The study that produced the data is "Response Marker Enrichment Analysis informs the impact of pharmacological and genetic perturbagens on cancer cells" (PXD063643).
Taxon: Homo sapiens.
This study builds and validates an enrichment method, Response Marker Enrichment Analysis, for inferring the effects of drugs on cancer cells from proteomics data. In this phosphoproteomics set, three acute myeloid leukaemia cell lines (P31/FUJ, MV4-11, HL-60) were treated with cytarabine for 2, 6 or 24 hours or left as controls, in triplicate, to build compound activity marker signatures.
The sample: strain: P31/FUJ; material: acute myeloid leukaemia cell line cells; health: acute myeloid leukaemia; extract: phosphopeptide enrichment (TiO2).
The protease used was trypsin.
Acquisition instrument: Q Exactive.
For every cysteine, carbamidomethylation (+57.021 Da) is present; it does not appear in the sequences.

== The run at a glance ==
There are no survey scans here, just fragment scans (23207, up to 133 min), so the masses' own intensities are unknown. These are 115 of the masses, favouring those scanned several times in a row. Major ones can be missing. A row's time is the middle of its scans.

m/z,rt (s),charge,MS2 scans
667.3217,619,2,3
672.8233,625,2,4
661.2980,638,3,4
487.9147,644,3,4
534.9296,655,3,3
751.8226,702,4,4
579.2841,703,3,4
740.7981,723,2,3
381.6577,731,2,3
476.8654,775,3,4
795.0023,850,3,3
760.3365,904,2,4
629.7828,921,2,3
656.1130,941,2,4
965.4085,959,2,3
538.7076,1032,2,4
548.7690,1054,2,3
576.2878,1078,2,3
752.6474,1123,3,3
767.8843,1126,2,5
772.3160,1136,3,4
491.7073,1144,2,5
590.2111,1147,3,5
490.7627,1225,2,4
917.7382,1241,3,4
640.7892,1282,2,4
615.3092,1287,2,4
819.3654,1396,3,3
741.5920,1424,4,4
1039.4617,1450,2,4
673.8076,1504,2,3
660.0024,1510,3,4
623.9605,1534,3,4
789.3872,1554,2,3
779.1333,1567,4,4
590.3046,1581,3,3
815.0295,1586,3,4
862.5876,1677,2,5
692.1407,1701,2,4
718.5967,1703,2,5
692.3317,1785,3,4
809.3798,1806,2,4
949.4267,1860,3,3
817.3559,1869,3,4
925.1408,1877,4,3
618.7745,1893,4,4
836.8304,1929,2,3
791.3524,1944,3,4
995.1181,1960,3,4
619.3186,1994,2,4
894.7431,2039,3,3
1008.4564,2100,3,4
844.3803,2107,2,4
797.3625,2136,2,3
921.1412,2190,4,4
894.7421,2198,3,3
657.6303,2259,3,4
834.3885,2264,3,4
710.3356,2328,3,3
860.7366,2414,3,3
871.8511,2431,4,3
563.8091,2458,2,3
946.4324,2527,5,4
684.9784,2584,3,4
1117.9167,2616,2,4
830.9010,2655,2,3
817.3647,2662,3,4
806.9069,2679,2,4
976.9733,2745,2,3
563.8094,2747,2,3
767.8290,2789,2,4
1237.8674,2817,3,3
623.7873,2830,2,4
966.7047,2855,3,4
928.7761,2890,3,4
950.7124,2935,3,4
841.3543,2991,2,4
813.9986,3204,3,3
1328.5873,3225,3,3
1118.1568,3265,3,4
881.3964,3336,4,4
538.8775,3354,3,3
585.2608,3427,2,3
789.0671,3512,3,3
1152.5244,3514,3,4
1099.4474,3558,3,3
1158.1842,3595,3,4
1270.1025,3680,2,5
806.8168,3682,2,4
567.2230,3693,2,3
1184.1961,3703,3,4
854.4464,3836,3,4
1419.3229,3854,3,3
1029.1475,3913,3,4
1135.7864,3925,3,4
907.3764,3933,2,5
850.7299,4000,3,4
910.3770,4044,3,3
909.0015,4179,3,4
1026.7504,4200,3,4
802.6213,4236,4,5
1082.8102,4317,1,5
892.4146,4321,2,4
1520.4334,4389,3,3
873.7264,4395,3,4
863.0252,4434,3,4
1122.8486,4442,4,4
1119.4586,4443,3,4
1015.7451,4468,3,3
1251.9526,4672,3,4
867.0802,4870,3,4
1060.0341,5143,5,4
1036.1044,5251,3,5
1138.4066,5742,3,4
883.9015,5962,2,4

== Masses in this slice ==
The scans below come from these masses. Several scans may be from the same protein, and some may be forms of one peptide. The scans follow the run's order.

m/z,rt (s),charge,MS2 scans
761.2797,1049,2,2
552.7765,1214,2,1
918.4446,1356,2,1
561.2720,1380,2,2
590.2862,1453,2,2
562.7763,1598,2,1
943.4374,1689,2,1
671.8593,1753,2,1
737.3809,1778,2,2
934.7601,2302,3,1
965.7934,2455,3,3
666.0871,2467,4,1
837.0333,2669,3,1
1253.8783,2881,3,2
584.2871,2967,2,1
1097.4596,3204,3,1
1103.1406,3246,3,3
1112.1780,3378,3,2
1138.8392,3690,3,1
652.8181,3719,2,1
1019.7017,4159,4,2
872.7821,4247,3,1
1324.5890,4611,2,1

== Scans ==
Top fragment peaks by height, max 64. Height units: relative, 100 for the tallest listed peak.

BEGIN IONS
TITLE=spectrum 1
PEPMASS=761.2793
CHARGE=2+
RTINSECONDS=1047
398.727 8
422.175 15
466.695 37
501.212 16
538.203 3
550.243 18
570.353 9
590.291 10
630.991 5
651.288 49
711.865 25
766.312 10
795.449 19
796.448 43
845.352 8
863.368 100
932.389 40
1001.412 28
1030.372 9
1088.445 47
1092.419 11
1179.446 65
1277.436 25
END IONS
Annotated peaks: y3 +CSR = 422.18; y4 +Q = 550.24; y5 +T = 651.29; y6 +D = 766.31; y7 +P = 863.37; y8 +S[Phospho] = 1030.37; y10 +SC = 1277.44; y7-18 = 845.35; y8-98 = 932.39; y8-98^2 = 466.70; y9-98 = 1092.42; y10-98 = 1179.45
Candidate sequences:
#1 IMSCS[Phospho]PDTQCSR, probability 99%

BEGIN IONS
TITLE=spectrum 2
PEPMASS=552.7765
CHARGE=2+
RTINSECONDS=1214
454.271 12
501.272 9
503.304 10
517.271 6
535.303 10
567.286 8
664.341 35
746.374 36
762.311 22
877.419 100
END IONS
Annotated peaks: y4 = 517.27; y6 +TQ = 746.37; y7 +M = 877.42
Candidate sequences:
#1 NIMTQNVER, probability 90%

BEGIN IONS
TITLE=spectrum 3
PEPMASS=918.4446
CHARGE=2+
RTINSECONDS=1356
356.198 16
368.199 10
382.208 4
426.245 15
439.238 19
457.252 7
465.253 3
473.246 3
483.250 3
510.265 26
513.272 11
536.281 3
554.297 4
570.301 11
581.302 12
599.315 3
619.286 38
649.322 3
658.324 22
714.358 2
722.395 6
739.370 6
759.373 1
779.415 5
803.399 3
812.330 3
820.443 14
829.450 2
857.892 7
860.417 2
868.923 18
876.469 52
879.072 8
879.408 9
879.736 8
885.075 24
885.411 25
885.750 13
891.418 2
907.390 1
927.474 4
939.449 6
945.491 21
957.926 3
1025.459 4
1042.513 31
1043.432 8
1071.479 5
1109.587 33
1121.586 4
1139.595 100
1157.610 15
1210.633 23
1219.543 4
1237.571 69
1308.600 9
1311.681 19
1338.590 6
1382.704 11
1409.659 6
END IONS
Annotated peaks: y4 = 426.25; y5 +Q = 554.30; y7 +PA = 722.40; y8 +G = 779.42; y9 +P = 876.47; y12 +PPS[Phospho] = 1237.57; y12^2 = 619.29; y13 +A = 1308.60; y14 +T = 1409.66; b5 = 356.20; b8 +ATA = 599.32; y10-98 = 945.49; y10-18 = 1025.46; y10-98^2 = 473.25; y12-98 = 1139.60; y12-18 = 1219.54; y12-98^2 = 570.30; y13-98 = 1210.63; y14-98 = 1311.68; y15-98 = 1382.70; b7-18 = 510.27; b8-18 = 581.30
Candidate sequences:
#1 AAAAAATAPPS[Phospho]PGPAQPGPR, probability 99%

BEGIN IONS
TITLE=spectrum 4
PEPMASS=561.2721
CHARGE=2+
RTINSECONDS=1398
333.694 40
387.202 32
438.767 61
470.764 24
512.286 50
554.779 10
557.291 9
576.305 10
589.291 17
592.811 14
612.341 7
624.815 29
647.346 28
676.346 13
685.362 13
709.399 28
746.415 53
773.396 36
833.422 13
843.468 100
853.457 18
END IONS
Annotated peaks: y5 = 576.31; y6 +A = 647.35; y7 +V = 746.42; y8 +P = 843.47; y9^2 +P = 470.76; parent-98^2 = 512.29
Candidate sequences:
#1 T[Phospho]PPVALNSSR, probability 99%

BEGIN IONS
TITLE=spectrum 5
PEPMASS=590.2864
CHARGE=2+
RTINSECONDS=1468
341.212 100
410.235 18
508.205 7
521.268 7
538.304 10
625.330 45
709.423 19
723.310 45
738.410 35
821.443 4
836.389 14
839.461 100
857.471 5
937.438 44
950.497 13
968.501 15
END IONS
Annotated peaks: y3 +PPK = 341.21; y6 +SQS[Phospho] = 723.31; y7 +L = 836.39; y8 +T = 937.44; y4-98 = 410.24; y5-98 = 538.30; y6-98 = 625.33; y7-98 = 738.41; y8-98 = 839.46; y9-98 = 968.50
Candidate sequences:
#1 LETLSQS[Phospho]PPK, probability 98%

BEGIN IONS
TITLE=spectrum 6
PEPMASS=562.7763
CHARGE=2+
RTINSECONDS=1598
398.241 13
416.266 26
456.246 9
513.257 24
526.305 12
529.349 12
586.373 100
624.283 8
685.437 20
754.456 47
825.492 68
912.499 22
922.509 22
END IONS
Annotated peaks: y3 +IQR = 416.27; y4 +I = 529.35; y5 +G = 586.37; y6 +V = 685.44; y7-98 = 754.46; y8-98 = 825.49
Candidate sequences:
#1 NSAS[Phospho]VGIIQR, probability 99%

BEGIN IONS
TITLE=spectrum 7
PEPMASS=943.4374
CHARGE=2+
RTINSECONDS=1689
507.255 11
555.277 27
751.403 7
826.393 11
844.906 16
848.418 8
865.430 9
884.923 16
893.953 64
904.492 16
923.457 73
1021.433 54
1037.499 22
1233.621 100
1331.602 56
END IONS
Annotated peaks: y9 = 1021.43; y12 +PVN = 1331.60; b5 = 555.28; b7 +PV = 751.40; b8 +N = 865.43; y8-98 = 826.39; y9-98 = 923.46; y10-98 = 1037.50; y12-98 = 1233.62; b8-17 = 848.42
Candidate sequences:
#1 PLSQEPVNPPSEAS[Phospho]PTR, probability 65%
#2 PLSQEPVNPPS[Phospho]EASPTR, probability 15%
#3 PLSQEPVNPPSEASPT[Phospho]R, probability 10%
The fragments leave the site open.

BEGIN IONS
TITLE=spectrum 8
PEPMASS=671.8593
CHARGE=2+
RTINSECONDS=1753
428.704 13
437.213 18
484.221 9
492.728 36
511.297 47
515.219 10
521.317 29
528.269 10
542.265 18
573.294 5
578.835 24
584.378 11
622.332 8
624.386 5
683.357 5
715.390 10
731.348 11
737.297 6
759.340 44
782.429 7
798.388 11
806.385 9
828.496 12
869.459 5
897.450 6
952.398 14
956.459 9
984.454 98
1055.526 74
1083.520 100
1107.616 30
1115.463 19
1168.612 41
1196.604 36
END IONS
Annotated peaks: y5 = 584.38; y7 +PF = 828.50; y9^2 +GR = 521.32; y10^2 +D = 578.84; b5 = 515.22; b7 +PF = 759.34; b8^2 +P = 428.70; b9 +Q = 984.45; b9^2 = 492.73; b10 +V = 1083.52; b10^2 = 542.27; b11 +I = 1196.60; b9-17^2 = 484.22; a7 = 731.35; a9 = 956.46; a10 = 1055.53; a11 = 1168.61
Candidate sequences:
#1 ADDGRPFPQVIK, probability 95%

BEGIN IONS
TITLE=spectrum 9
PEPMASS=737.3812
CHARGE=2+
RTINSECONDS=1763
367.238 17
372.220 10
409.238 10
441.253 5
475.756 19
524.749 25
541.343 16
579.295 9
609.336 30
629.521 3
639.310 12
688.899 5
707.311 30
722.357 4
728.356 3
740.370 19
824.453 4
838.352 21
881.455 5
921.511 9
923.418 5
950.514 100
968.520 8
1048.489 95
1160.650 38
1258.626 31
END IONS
Annotated peaks: y3 +PQK = 372.22; y6 +PAS[Phospho] = 707.31; y7 +M = 838.35; y9 +PI = 1048.49; y9^2 = 524.75; y11 +PI = 1258.63; y6-98 = 609.34; y7-98 = 740.37; y9-98 = 950.51; y9-98^2 = 475.76; y11-98 = 1160.65
Candidate sequences:
#1 SKPIPIMPAS[Phospho]PQK, probability 99%

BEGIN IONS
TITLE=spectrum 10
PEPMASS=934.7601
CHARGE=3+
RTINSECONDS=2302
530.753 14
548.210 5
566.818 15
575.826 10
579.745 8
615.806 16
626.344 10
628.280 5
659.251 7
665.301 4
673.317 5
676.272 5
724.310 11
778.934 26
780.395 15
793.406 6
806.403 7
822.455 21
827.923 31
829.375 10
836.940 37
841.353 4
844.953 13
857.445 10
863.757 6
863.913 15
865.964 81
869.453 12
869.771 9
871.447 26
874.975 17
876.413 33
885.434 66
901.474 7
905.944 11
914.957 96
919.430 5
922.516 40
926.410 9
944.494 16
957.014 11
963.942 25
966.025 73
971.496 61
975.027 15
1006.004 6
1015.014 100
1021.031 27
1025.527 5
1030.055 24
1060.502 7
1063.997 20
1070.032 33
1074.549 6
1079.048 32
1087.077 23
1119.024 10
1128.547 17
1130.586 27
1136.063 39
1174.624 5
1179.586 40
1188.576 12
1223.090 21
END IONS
Annotated peaks: y5 = 724.31; y8^2 +PRT[Phospho] = 579.75; y16^2 = 963.94; y18^2 +SI = 1064.00; b6 = 548.21; b7 +Q = 676.27; y8-98 = 1060.50; y8-98^2 = 530.75; y10-98^2 = 615.81; y11-98^2 = 673.32; y14-98^2 = 827.92; y15-98^2 = 871.45; y16-98^2 = 914.96; y17-98^2 = 971.50; y18-98^2 = 1015.01; y19-98^2 = 1079.05; y19-18^2 = 1119.02; y20-98^2 = 1136.06; y21-98^2 = 1179.59; y22-98^2 = 1223.09; b7-17 = 659.25
Candidate sequences:
#1 AGMSSNQSISSPVLDAVPRT[Phospho]PS[Phospho]RER, probability 99%

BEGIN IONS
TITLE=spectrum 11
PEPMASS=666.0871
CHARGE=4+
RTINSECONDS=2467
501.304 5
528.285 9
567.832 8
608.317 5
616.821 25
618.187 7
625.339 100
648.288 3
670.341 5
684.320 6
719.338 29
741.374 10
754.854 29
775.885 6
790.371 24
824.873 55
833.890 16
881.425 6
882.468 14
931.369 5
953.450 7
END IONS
Annotated peaks: y6 = 528.29; y7 +P = 625.34; y10 +GSL = 882.47; b8 = 931.37; b12^2 = 648.29; b14^2 +AA = 719.34; b15^2 +A = 754.85; b16^2 +A = 790.37; b17^2 +S = 833.89; y7-17 = 608.32; b14-98^2 = 670.34; b16-98^2 = 741.37; b17-18^2 = 824.87; b18-18^2 = 881.43; b20-18^2 = 953.45
Candidate sequences:
#1 GSQHS[Phospho]PTRPPVAAAAASLGSLPGPGAAR, probability 65%
#2 GS[Phospho]QHSPTRPPVAAAAASLGSLPGPGAAR, probability 15%
#3 GSQHSPT[Phospho]RPPVAAAAASLGSLPGPGAAR, probability 5%
The fragments leave the site open.

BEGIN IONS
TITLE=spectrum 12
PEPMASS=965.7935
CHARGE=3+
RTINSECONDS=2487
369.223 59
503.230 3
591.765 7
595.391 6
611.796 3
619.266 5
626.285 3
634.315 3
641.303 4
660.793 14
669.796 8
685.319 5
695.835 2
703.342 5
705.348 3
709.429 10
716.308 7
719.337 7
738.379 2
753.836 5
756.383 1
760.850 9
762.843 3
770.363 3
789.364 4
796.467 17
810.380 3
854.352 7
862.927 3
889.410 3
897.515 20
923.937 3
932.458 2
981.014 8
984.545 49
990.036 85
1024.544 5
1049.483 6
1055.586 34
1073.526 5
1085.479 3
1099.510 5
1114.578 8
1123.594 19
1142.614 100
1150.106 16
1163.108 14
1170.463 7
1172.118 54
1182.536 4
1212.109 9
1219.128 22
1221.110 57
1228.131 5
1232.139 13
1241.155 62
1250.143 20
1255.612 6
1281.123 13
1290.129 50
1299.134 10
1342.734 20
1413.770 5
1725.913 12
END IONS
Annotated peaks: y3 +PPR = 369.22; y5 +II = 595.39; y6 +N = 709.43; y7 +S = 796.47; y8 +T = 897.52; y9 +S = 984.55; y10 +A = 1055.59; y11 +S = 1142.61; y13 +TV = 1342.73; y14 +A = 1413.77; y18 = 1725.91; y20^2 +PR = 990.04; y21^2 +S[Phospho] = 1073.53; y24^2 +PPT = 1221.11; b10 = 1170.46; y21-98^2 = 1024.54; y23-98^2 = 1123.59; y24-98^2 = 1172.12; y24-18^2 = 1212.11; y25-98^2 = 1255.61; y26-98^2 = 1299.13; internal PPTS[Phospho]PR = 716.31
Candidate sequences:
#1 TVSS[Phospho]PPTS[Phospho]PRPGSAATVSASTSNIIPPR, probability 90%

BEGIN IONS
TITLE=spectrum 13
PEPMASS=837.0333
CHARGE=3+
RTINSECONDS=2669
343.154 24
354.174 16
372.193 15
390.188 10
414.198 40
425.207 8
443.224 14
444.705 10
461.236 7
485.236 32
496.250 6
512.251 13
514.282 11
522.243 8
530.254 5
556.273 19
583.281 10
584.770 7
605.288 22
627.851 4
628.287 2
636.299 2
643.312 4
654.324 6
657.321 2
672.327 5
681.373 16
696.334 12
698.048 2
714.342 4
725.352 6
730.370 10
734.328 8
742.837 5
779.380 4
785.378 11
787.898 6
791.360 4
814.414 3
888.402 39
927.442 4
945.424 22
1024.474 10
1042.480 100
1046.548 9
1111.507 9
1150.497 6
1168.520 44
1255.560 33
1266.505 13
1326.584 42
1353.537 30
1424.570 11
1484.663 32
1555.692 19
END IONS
Annotated peaks: y5 = 461.24; y7 +GS = 605.29; y8 +E = 734.33; y9 +G = 791.36; y10 +P = 888.40; y10^2 = 444.71; y11 +G = 945.42; y12 +P = 1042.48; y14 +GS[Phospho] = 1266.51; y15 +S = 1353.54; y16 +A = 1424.57; b5 = 414.20; b6 +A = 485.24; b7 +A = 556.27; b8 +S = 643.31; b9 +A = 714.34; b10 +A = 785.38; b12 +AA = 927.44; y4-18 = 372.19; y5-18 = 443.22; y6-18 = 530.25; y12-18 = 1024.47; y13-98 = 1111.51; y14-98 = 1168.52; y14-98^2 = 584.77; y15-98 = 1255.56; y15-98^2 = 628.29; y16-98 = 1326.58; y18-98 = 1484.66; y18-98^2 = 742.84; y19-98 = 1555.69; b9-18 = 696.33
Candidate sequences:
#1 [Acetyl]-AASAAAASAAAASAASGS[Phospho]PGPGEGSAGGEK, probability 99%

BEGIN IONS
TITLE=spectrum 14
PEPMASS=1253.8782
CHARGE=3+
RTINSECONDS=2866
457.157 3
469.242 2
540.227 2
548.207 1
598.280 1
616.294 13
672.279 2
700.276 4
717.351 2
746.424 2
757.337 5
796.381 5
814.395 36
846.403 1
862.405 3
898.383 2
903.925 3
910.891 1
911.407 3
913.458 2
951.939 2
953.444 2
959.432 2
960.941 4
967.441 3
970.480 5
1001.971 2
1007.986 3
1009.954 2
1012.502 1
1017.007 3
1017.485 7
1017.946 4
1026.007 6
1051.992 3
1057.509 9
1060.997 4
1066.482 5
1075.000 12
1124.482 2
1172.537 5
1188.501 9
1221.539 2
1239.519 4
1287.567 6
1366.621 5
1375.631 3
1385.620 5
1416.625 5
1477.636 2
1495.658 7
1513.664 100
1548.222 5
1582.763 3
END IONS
Annotated peaks: y6 = 616.29; y7 +T = 717.35; y8 +P = 814.40; y9 +V = 913.46; y10 +G = 970.48; y11 +S = 1057.51; y12 +D = 1172.54; y13 +D = 1287.57; y14 +E = 1416.63; y15 +P = 1513.66; y15^2 = 757.34; b8 = 862.41; y6-18 = 598.28; y8-18 = 796.38; y10-17 = 953.44; y15-18 = 1495.66; y29-98^2 = 1548.22; b5-98 = 469.24; b15-98^2 = 846.40; b16-98^2 = 903.93; b19-98^2 = 1075.00; internal PEDD = 457.16; internal PTPED = 540.23; internal PSS[Phospho]PV = 548.21
Candidate sequences:
#1 SKPSS[Phospho]PVVS[Phospho]EKEFNLDDNIPEDDSGVPTPEDAGK, probability 60%
#2 S[Phospho]KPSSPVVS[Phospho]EKEFNLDDNIPEDDSGVPTPEDAGK, probability 15%
#3 SKPS[Phospho]SPVVS[Phospho]EKEFNLDDNIPEDDSGVPTPEDAGK, probability 10%
The fragments leave the site open.

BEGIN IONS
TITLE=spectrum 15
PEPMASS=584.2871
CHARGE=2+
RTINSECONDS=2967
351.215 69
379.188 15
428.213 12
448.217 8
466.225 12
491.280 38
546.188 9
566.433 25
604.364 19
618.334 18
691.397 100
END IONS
Annotated peaks: y5 = 491.28; y6 +I = 604.36; y7 +S = 691.40; b5-98 = 466.23; b5-18 = 546.19
Candidate sequences:
#1 [Gln->pyro-Glu]-QVS[Phospho]VSISSAVK, probability 90%

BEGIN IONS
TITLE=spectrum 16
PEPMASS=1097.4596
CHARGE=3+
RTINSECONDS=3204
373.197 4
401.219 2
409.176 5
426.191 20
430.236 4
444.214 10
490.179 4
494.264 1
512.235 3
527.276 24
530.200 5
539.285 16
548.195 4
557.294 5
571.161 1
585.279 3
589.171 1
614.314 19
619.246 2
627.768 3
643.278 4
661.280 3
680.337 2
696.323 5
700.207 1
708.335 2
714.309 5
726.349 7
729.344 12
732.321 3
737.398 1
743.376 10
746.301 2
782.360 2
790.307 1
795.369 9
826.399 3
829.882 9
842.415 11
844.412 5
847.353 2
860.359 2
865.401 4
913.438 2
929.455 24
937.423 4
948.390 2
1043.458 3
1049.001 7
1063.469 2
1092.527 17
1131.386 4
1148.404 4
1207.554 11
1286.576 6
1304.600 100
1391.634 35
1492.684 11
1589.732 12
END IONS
Annotated peaks: y4 = 430.24; y5 +P = 527.28; y6 +S = 614.31; y7 +D = 729.34; y8 +L = 842.42; y9 +S = 929.46; y10 +Y = 1092.53; y11 +D = 1207.55; y12 +P = 1304.60; y13 +S = 1391.63; y13^2 = 696.32; y14 +T = 1492.68; y15 +P = 1589.73; y15^2 = 795.37; b6 = 661.28; b7 +A = 732.32; b8 +D = 847.35; b9 +T = 948.39; y12-18 = 1286.58; y16-98^2 = 829.88; y17-98^2 = 865.40; y19-98^2 = 937.42; b5-18 = 512.24; b6-18 = 643.28; b7-18 = 714.31; b10-18 = 1043.46
Candidate sequences:
#1 ALSEEMADTLEEGSAS[Phospho]PTSPDYSLDSPGPEK, probability 90%

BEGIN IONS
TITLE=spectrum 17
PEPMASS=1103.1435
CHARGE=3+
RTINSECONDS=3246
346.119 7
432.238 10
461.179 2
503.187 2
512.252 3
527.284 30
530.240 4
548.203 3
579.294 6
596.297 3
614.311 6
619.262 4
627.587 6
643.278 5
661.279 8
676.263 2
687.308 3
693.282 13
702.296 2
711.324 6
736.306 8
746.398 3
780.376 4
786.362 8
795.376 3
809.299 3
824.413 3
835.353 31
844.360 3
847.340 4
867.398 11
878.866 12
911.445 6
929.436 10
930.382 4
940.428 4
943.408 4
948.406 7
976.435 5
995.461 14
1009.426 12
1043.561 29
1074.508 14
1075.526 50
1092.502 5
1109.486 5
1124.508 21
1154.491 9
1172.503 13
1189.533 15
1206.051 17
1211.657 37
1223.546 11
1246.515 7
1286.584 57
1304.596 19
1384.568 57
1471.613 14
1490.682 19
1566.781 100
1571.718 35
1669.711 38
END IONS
Annotated peaks: y5 = 527.28; y7 +DS[Phospho] = 809.30; y9 +SL = 1009.43; y10 +Y = 1172.50; y12 +PD = 1384.57; y13 +S = 1471.61; y13^2 = 736.31; y15 +PT = 1669.71; y15^2 = 835.35; y16^2 +S = 878.87; b5 = 530.24; y6-98 = 596.30; y6-18 = 676.26; y7-98 = 711.32; y8-98 = 824.41; y9-98 = 911.45; y10-98 = 1074.51; y10-18 = 1154.49; y11-98 = 1189.53; y12-98 = 1286.58; y13-98^2 = 687.31; y15-98 = 1571.72; y15-98^2 = 786.36
Candidate sequences:
#1 ALSEEM[Oxidation]ADTLEEGSASPTSPDYSLDS[Phospho]PGPEK selected as M+1, probability 80%
#2 ALSEEM[Oxidation]ADTLEEGSASPTSPDYS[Phospho]LDSPGPEK selected as M+1, probability 10%
The fragments leave the site open.

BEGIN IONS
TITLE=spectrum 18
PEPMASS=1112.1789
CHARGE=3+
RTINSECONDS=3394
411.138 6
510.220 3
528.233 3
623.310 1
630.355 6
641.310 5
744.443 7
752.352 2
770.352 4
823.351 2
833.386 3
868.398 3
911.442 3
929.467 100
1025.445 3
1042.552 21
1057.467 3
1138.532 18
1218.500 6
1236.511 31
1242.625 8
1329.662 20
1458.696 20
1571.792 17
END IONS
Annotated peaks: y6 = 630.36; y9 +PSD = 929.47; y10 +L = 1042.55; y12 +EA = 1242.63; y13 +S = 1329.66; y14 +E = 1458.70; y15 +I = 1571.79; b12 = 1236.51; b7-98 = 623.31; b8-98 = 752.35; b11-98 = 1025.45; b12-98 = 1138.53; b12-18 = 1218.50; b17-98^2 = 833.39; internal PDDTVI = 641.31
Candidate sequences:
#1 S[Phospho]PGKAEAESDALPDDTVIESEALPSDIAAEAR, probability 85%
#2 SPGKAEAES[Phospho]DALPDDTVIESEALPSDIAAEAR, probability 5%
The fragments leave the site open.

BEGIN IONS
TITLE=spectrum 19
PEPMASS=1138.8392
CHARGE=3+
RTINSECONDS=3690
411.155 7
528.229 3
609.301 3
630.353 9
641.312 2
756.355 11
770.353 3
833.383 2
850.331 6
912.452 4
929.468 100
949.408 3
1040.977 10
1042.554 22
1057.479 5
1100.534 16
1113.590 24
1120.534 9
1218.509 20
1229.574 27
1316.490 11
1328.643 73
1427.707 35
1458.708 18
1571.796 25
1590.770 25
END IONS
Compared with scan 18, this peptide measures about 79.98 Da heavier. Shared peaks include scan 18's y6, y9, y10, y14 and y15. Shifted by that mass: scan 18's b12 to 1316.49.
Annotated peaks: y6 = 630.35; y9 +PSD = 929.47; y10 +L = 1042.55; y11 +A = 1113.59; y14 +ESE = 1458.71; y15 +I = 1571.80; b8 = 850.33; b12 = 1316.49; y9-17 = 912.45; b12-98 = 1218.51; internal PDDTV = 528.23; internal PDDTVI = 641.31
Candidate sequences:
#1 S[Phospho]PGKAEAES[Phospho]DALPDDTVIESEALPSDIAAEAR, probability 90%

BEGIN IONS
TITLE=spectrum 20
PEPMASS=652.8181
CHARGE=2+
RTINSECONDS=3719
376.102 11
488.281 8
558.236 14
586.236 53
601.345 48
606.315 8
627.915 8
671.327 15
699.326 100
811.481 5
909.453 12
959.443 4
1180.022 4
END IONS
Annotated peaks: y5 = 606.32; b3 +HAS[Phospho] = 376.10; b5 +PI = 586.24; b6 +L = 699.33; b8 +PI = 909.45; b6-98 = 601.35; b8-98 = 811.48; a6 = 671.33
Candidate sequences:
#1 HAS[Phospho]PILPITEF, probability 85%

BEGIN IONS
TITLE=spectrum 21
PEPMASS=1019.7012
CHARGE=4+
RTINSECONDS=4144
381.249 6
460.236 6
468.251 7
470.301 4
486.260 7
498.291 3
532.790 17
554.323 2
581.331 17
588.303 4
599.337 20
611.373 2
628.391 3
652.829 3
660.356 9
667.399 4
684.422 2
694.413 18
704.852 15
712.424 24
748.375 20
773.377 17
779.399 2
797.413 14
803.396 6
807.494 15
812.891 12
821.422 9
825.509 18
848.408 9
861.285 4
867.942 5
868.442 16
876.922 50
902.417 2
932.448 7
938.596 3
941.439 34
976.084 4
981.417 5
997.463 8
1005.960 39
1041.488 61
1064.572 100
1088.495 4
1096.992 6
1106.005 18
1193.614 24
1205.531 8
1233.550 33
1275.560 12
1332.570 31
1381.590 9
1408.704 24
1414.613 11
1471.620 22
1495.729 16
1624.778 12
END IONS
Annotated peaks: y4 = 460.24; y6 +TV = 660.36; y7 +H = 797.41; y8 +A = 868.44; y10 +PV = 1064.57; y10^2 = 532.79; y11 +E = 1193.61; y13 +SQ = 1408.70; y13^2 = 704.85; y14 +S = 1495.73; y14^2 = 748.38; y15 +E = 1624.78; y15^2 = 812.89; y16^2 +A = 848.41; y17^2 +G = 876.92; y18^2 +E = 941.44; y19^2 +E = 1005.96; y20^2 +A = 1041.49; y21^2 +E = 1106.01; b5 = 470.30; b6 +E = 599.34; b7 +L = 712.42; b8 +L = 825.51; b9 +L = 938.60; y7-18 = 779.40; y11-18^2 = 588.30; y12-17^2 = 652.83; y18-18^2 = 932.45; y19-17^2 = 997.46; y21-18^2 = 1096.99; y24-98^2 = 1233.55; y26-18^2 = 1381.59; b4-18 = 381.25; b6-18 = 581.33; b7-18 = 694.41; b8-18 = 807.49
Candidate sequences:
#1 LLTAAELLLDY[Phospho]DTGS[Phospho]EEAEEGAESSQEPVAHTVSEPK, probability 55%
#2 LLTAAELLLDYDT[Phospho]GS[Phospho]EEAEEGAESSQEPVAHTVSEPK, probability 30%
#3 LLTAAELLLDY[Phospho]DT[Phospho]GSEEAEEGAESSQEPVAHTVSEPK, probability 10%
The fragments leave the site open.

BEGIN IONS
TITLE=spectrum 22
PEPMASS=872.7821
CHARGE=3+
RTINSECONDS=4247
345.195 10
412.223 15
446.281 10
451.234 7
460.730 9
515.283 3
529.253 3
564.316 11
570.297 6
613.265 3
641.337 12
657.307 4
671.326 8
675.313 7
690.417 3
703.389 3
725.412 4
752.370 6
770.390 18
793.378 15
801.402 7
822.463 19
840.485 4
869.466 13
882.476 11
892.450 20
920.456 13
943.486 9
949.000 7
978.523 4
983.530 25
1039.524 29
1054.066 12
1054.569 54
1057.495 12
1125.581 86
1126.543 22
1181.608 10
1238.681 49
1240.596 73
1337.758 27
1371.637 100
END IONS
Annotated peaks: y3 +HQK = 412.22; y5 +SA = 570.30; y6 +A = 641.34; y8 +LQ = 882.48; y9 +T = 983.53; y10 +A = 1054.57; y11 +A = 1125.58; y12 +I = 1238.68; y13 +V = 1337.76; y18^2 = 949.00; y20^2 +PI = 1054.07; y7-17 = 752.37; b11-98 = 1181.61; internal PITTEE = 671.33
Candidate sequences:
#1 SLT[Phospho]QPITTEEVVIAATLQASAHQK, probability 45%
#2 S[Phospho]LTQPITTEEVVIAATLQASAHQK, probability 45%
The fragments leave the site open.

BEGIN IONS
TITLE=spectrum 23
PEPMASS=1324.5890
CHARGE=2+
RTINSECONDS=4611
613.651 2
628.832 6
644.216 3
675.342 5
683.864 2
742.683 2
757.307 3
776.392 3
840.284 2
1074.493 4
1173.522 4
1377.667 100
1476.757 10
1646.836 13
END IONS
Annotated peaks: y6 = 675.34; y7 +T = 776.39; y12 = 1377.67; y13 +V = 1476.76; y15 +GL = 1646.84; b6-98 = 644.22; b7-98 = 757.31; b10-98 = 1074.49
Candidate sequences:
#1 SES[Phospho]NEDLFGLVPFDEITGSQQQK, probability 45%
#2 S[Phospho]ESNEDLFGLVPFDEITGSQQQK, probability 45%
The fragments leave the site open.

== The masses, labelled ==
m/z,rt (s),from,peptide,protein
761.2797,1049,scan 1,IMSCS[Phospho]PDTQCSR,UBE2O
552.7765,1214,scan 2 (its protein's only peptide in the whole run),NIMTQNVER,VAMP8 (rests on one peptide)
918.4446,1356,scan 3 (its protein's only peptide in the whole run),AAAAAATAPPS[Phospho]PGPAQPGPR,SAMD1 (rests on one peptide)
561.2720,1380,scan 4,T[Phospho]PPVALNSSR,SRRM2
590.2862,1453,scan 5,LETLSQS[Phospho]PPK,PCBP2
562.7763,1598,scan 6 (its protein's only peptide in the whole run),NSAS[Phospho]VGIIQR,GPAT3 (rests on one peptide)
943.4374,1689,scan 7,PLSQEPVNPPSEAS[Phospho]PTR (site uncertain),SRRM2
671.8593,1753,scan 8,ADDGRPFPQVIK,ALDOA
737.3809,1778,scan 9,SKPIPIMPAS[Phospho]PQK,DNM1L
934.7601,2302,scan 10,AGMSSNQSISSPVLDAVPRT[Phospho]PS[Phospho]RER,SRRM2
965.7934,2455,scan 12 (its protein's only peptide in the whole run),TVSS[Phospho]PPTS[Phospho]PRPGSAATVSASTSNIIPPR,SRP72 (rests on one peptide)
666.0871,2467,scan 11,GSQHS[Phospho]PTRPPVAAAAASLGSLPGPGAAR (site uncertain),GLCCI1
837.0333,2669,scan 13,[Acetyl]-AASAAAASAAAASAASGS[Phospho]PGPGEGSAGGEK,TRIM28
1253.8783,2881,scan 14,SKPSS[Phospho]PVVS[Phospho]EKEFNLDDNIPEDDSGVPTPEDAGK (site uncertain),SASH3
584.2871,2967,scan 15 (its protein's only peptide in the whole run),[Gln->pyro-Glu]-QVS[Phospho]VSISSAVK,GPR183 (rests on one peptide)
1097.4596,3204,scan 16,ALSEEMADTLEEGSAS[Phospho]PTSPDYSLDSPGPEK,SASH3
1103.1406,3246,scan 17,ALSEEM[Oxidation]ADTLEEGSASPTSPDYSLDS[Phospho]PGPEK selected as M+1 (site uncertain),SASH3
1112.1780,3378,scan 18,S[Phospho]PGKAEAESDALPDDTVIESEALPSDIAAEAR (site uncertain),DDX24
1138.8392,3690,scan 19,S[Phospho]PGKAEAES[Phospho]DALPDDTVIESEALPSDIAAEAR,DDX24
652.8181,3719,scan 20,HAS[Phospho]PILPITEF,TMPO
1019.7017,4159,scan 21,LLTAAELLLDY[Phospho]DTGS[Phospho]EEAEEGAESSQEPVAHTVSEPK (site uncertain),SASH3
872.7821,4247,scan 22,SLT[Phospho]QPITTEEVVIAATLQASAHQK (site uncertain),SVIL
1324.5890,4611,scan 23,SES[Phospho]NEDLFGLVPFDEITGSQQQK (site uncertain),BMP2K

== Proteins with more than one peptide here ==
- Scans 4, 7 and 10: 3 peptides of Serine/arginine repetitive matrix protein 2 (SRRM2, Q9UQ35). These scans cover residues 385-401, 1394-1418 and 2104-2113 of its 2752 residues.
- Scans 14, 16, 17 and 21: 3 peptides of SAM and SH3 domain-containing protein 3 (SASH3, O75995). These scans cover residues 34-67, 95-125 and 306-342 of its 380 residues.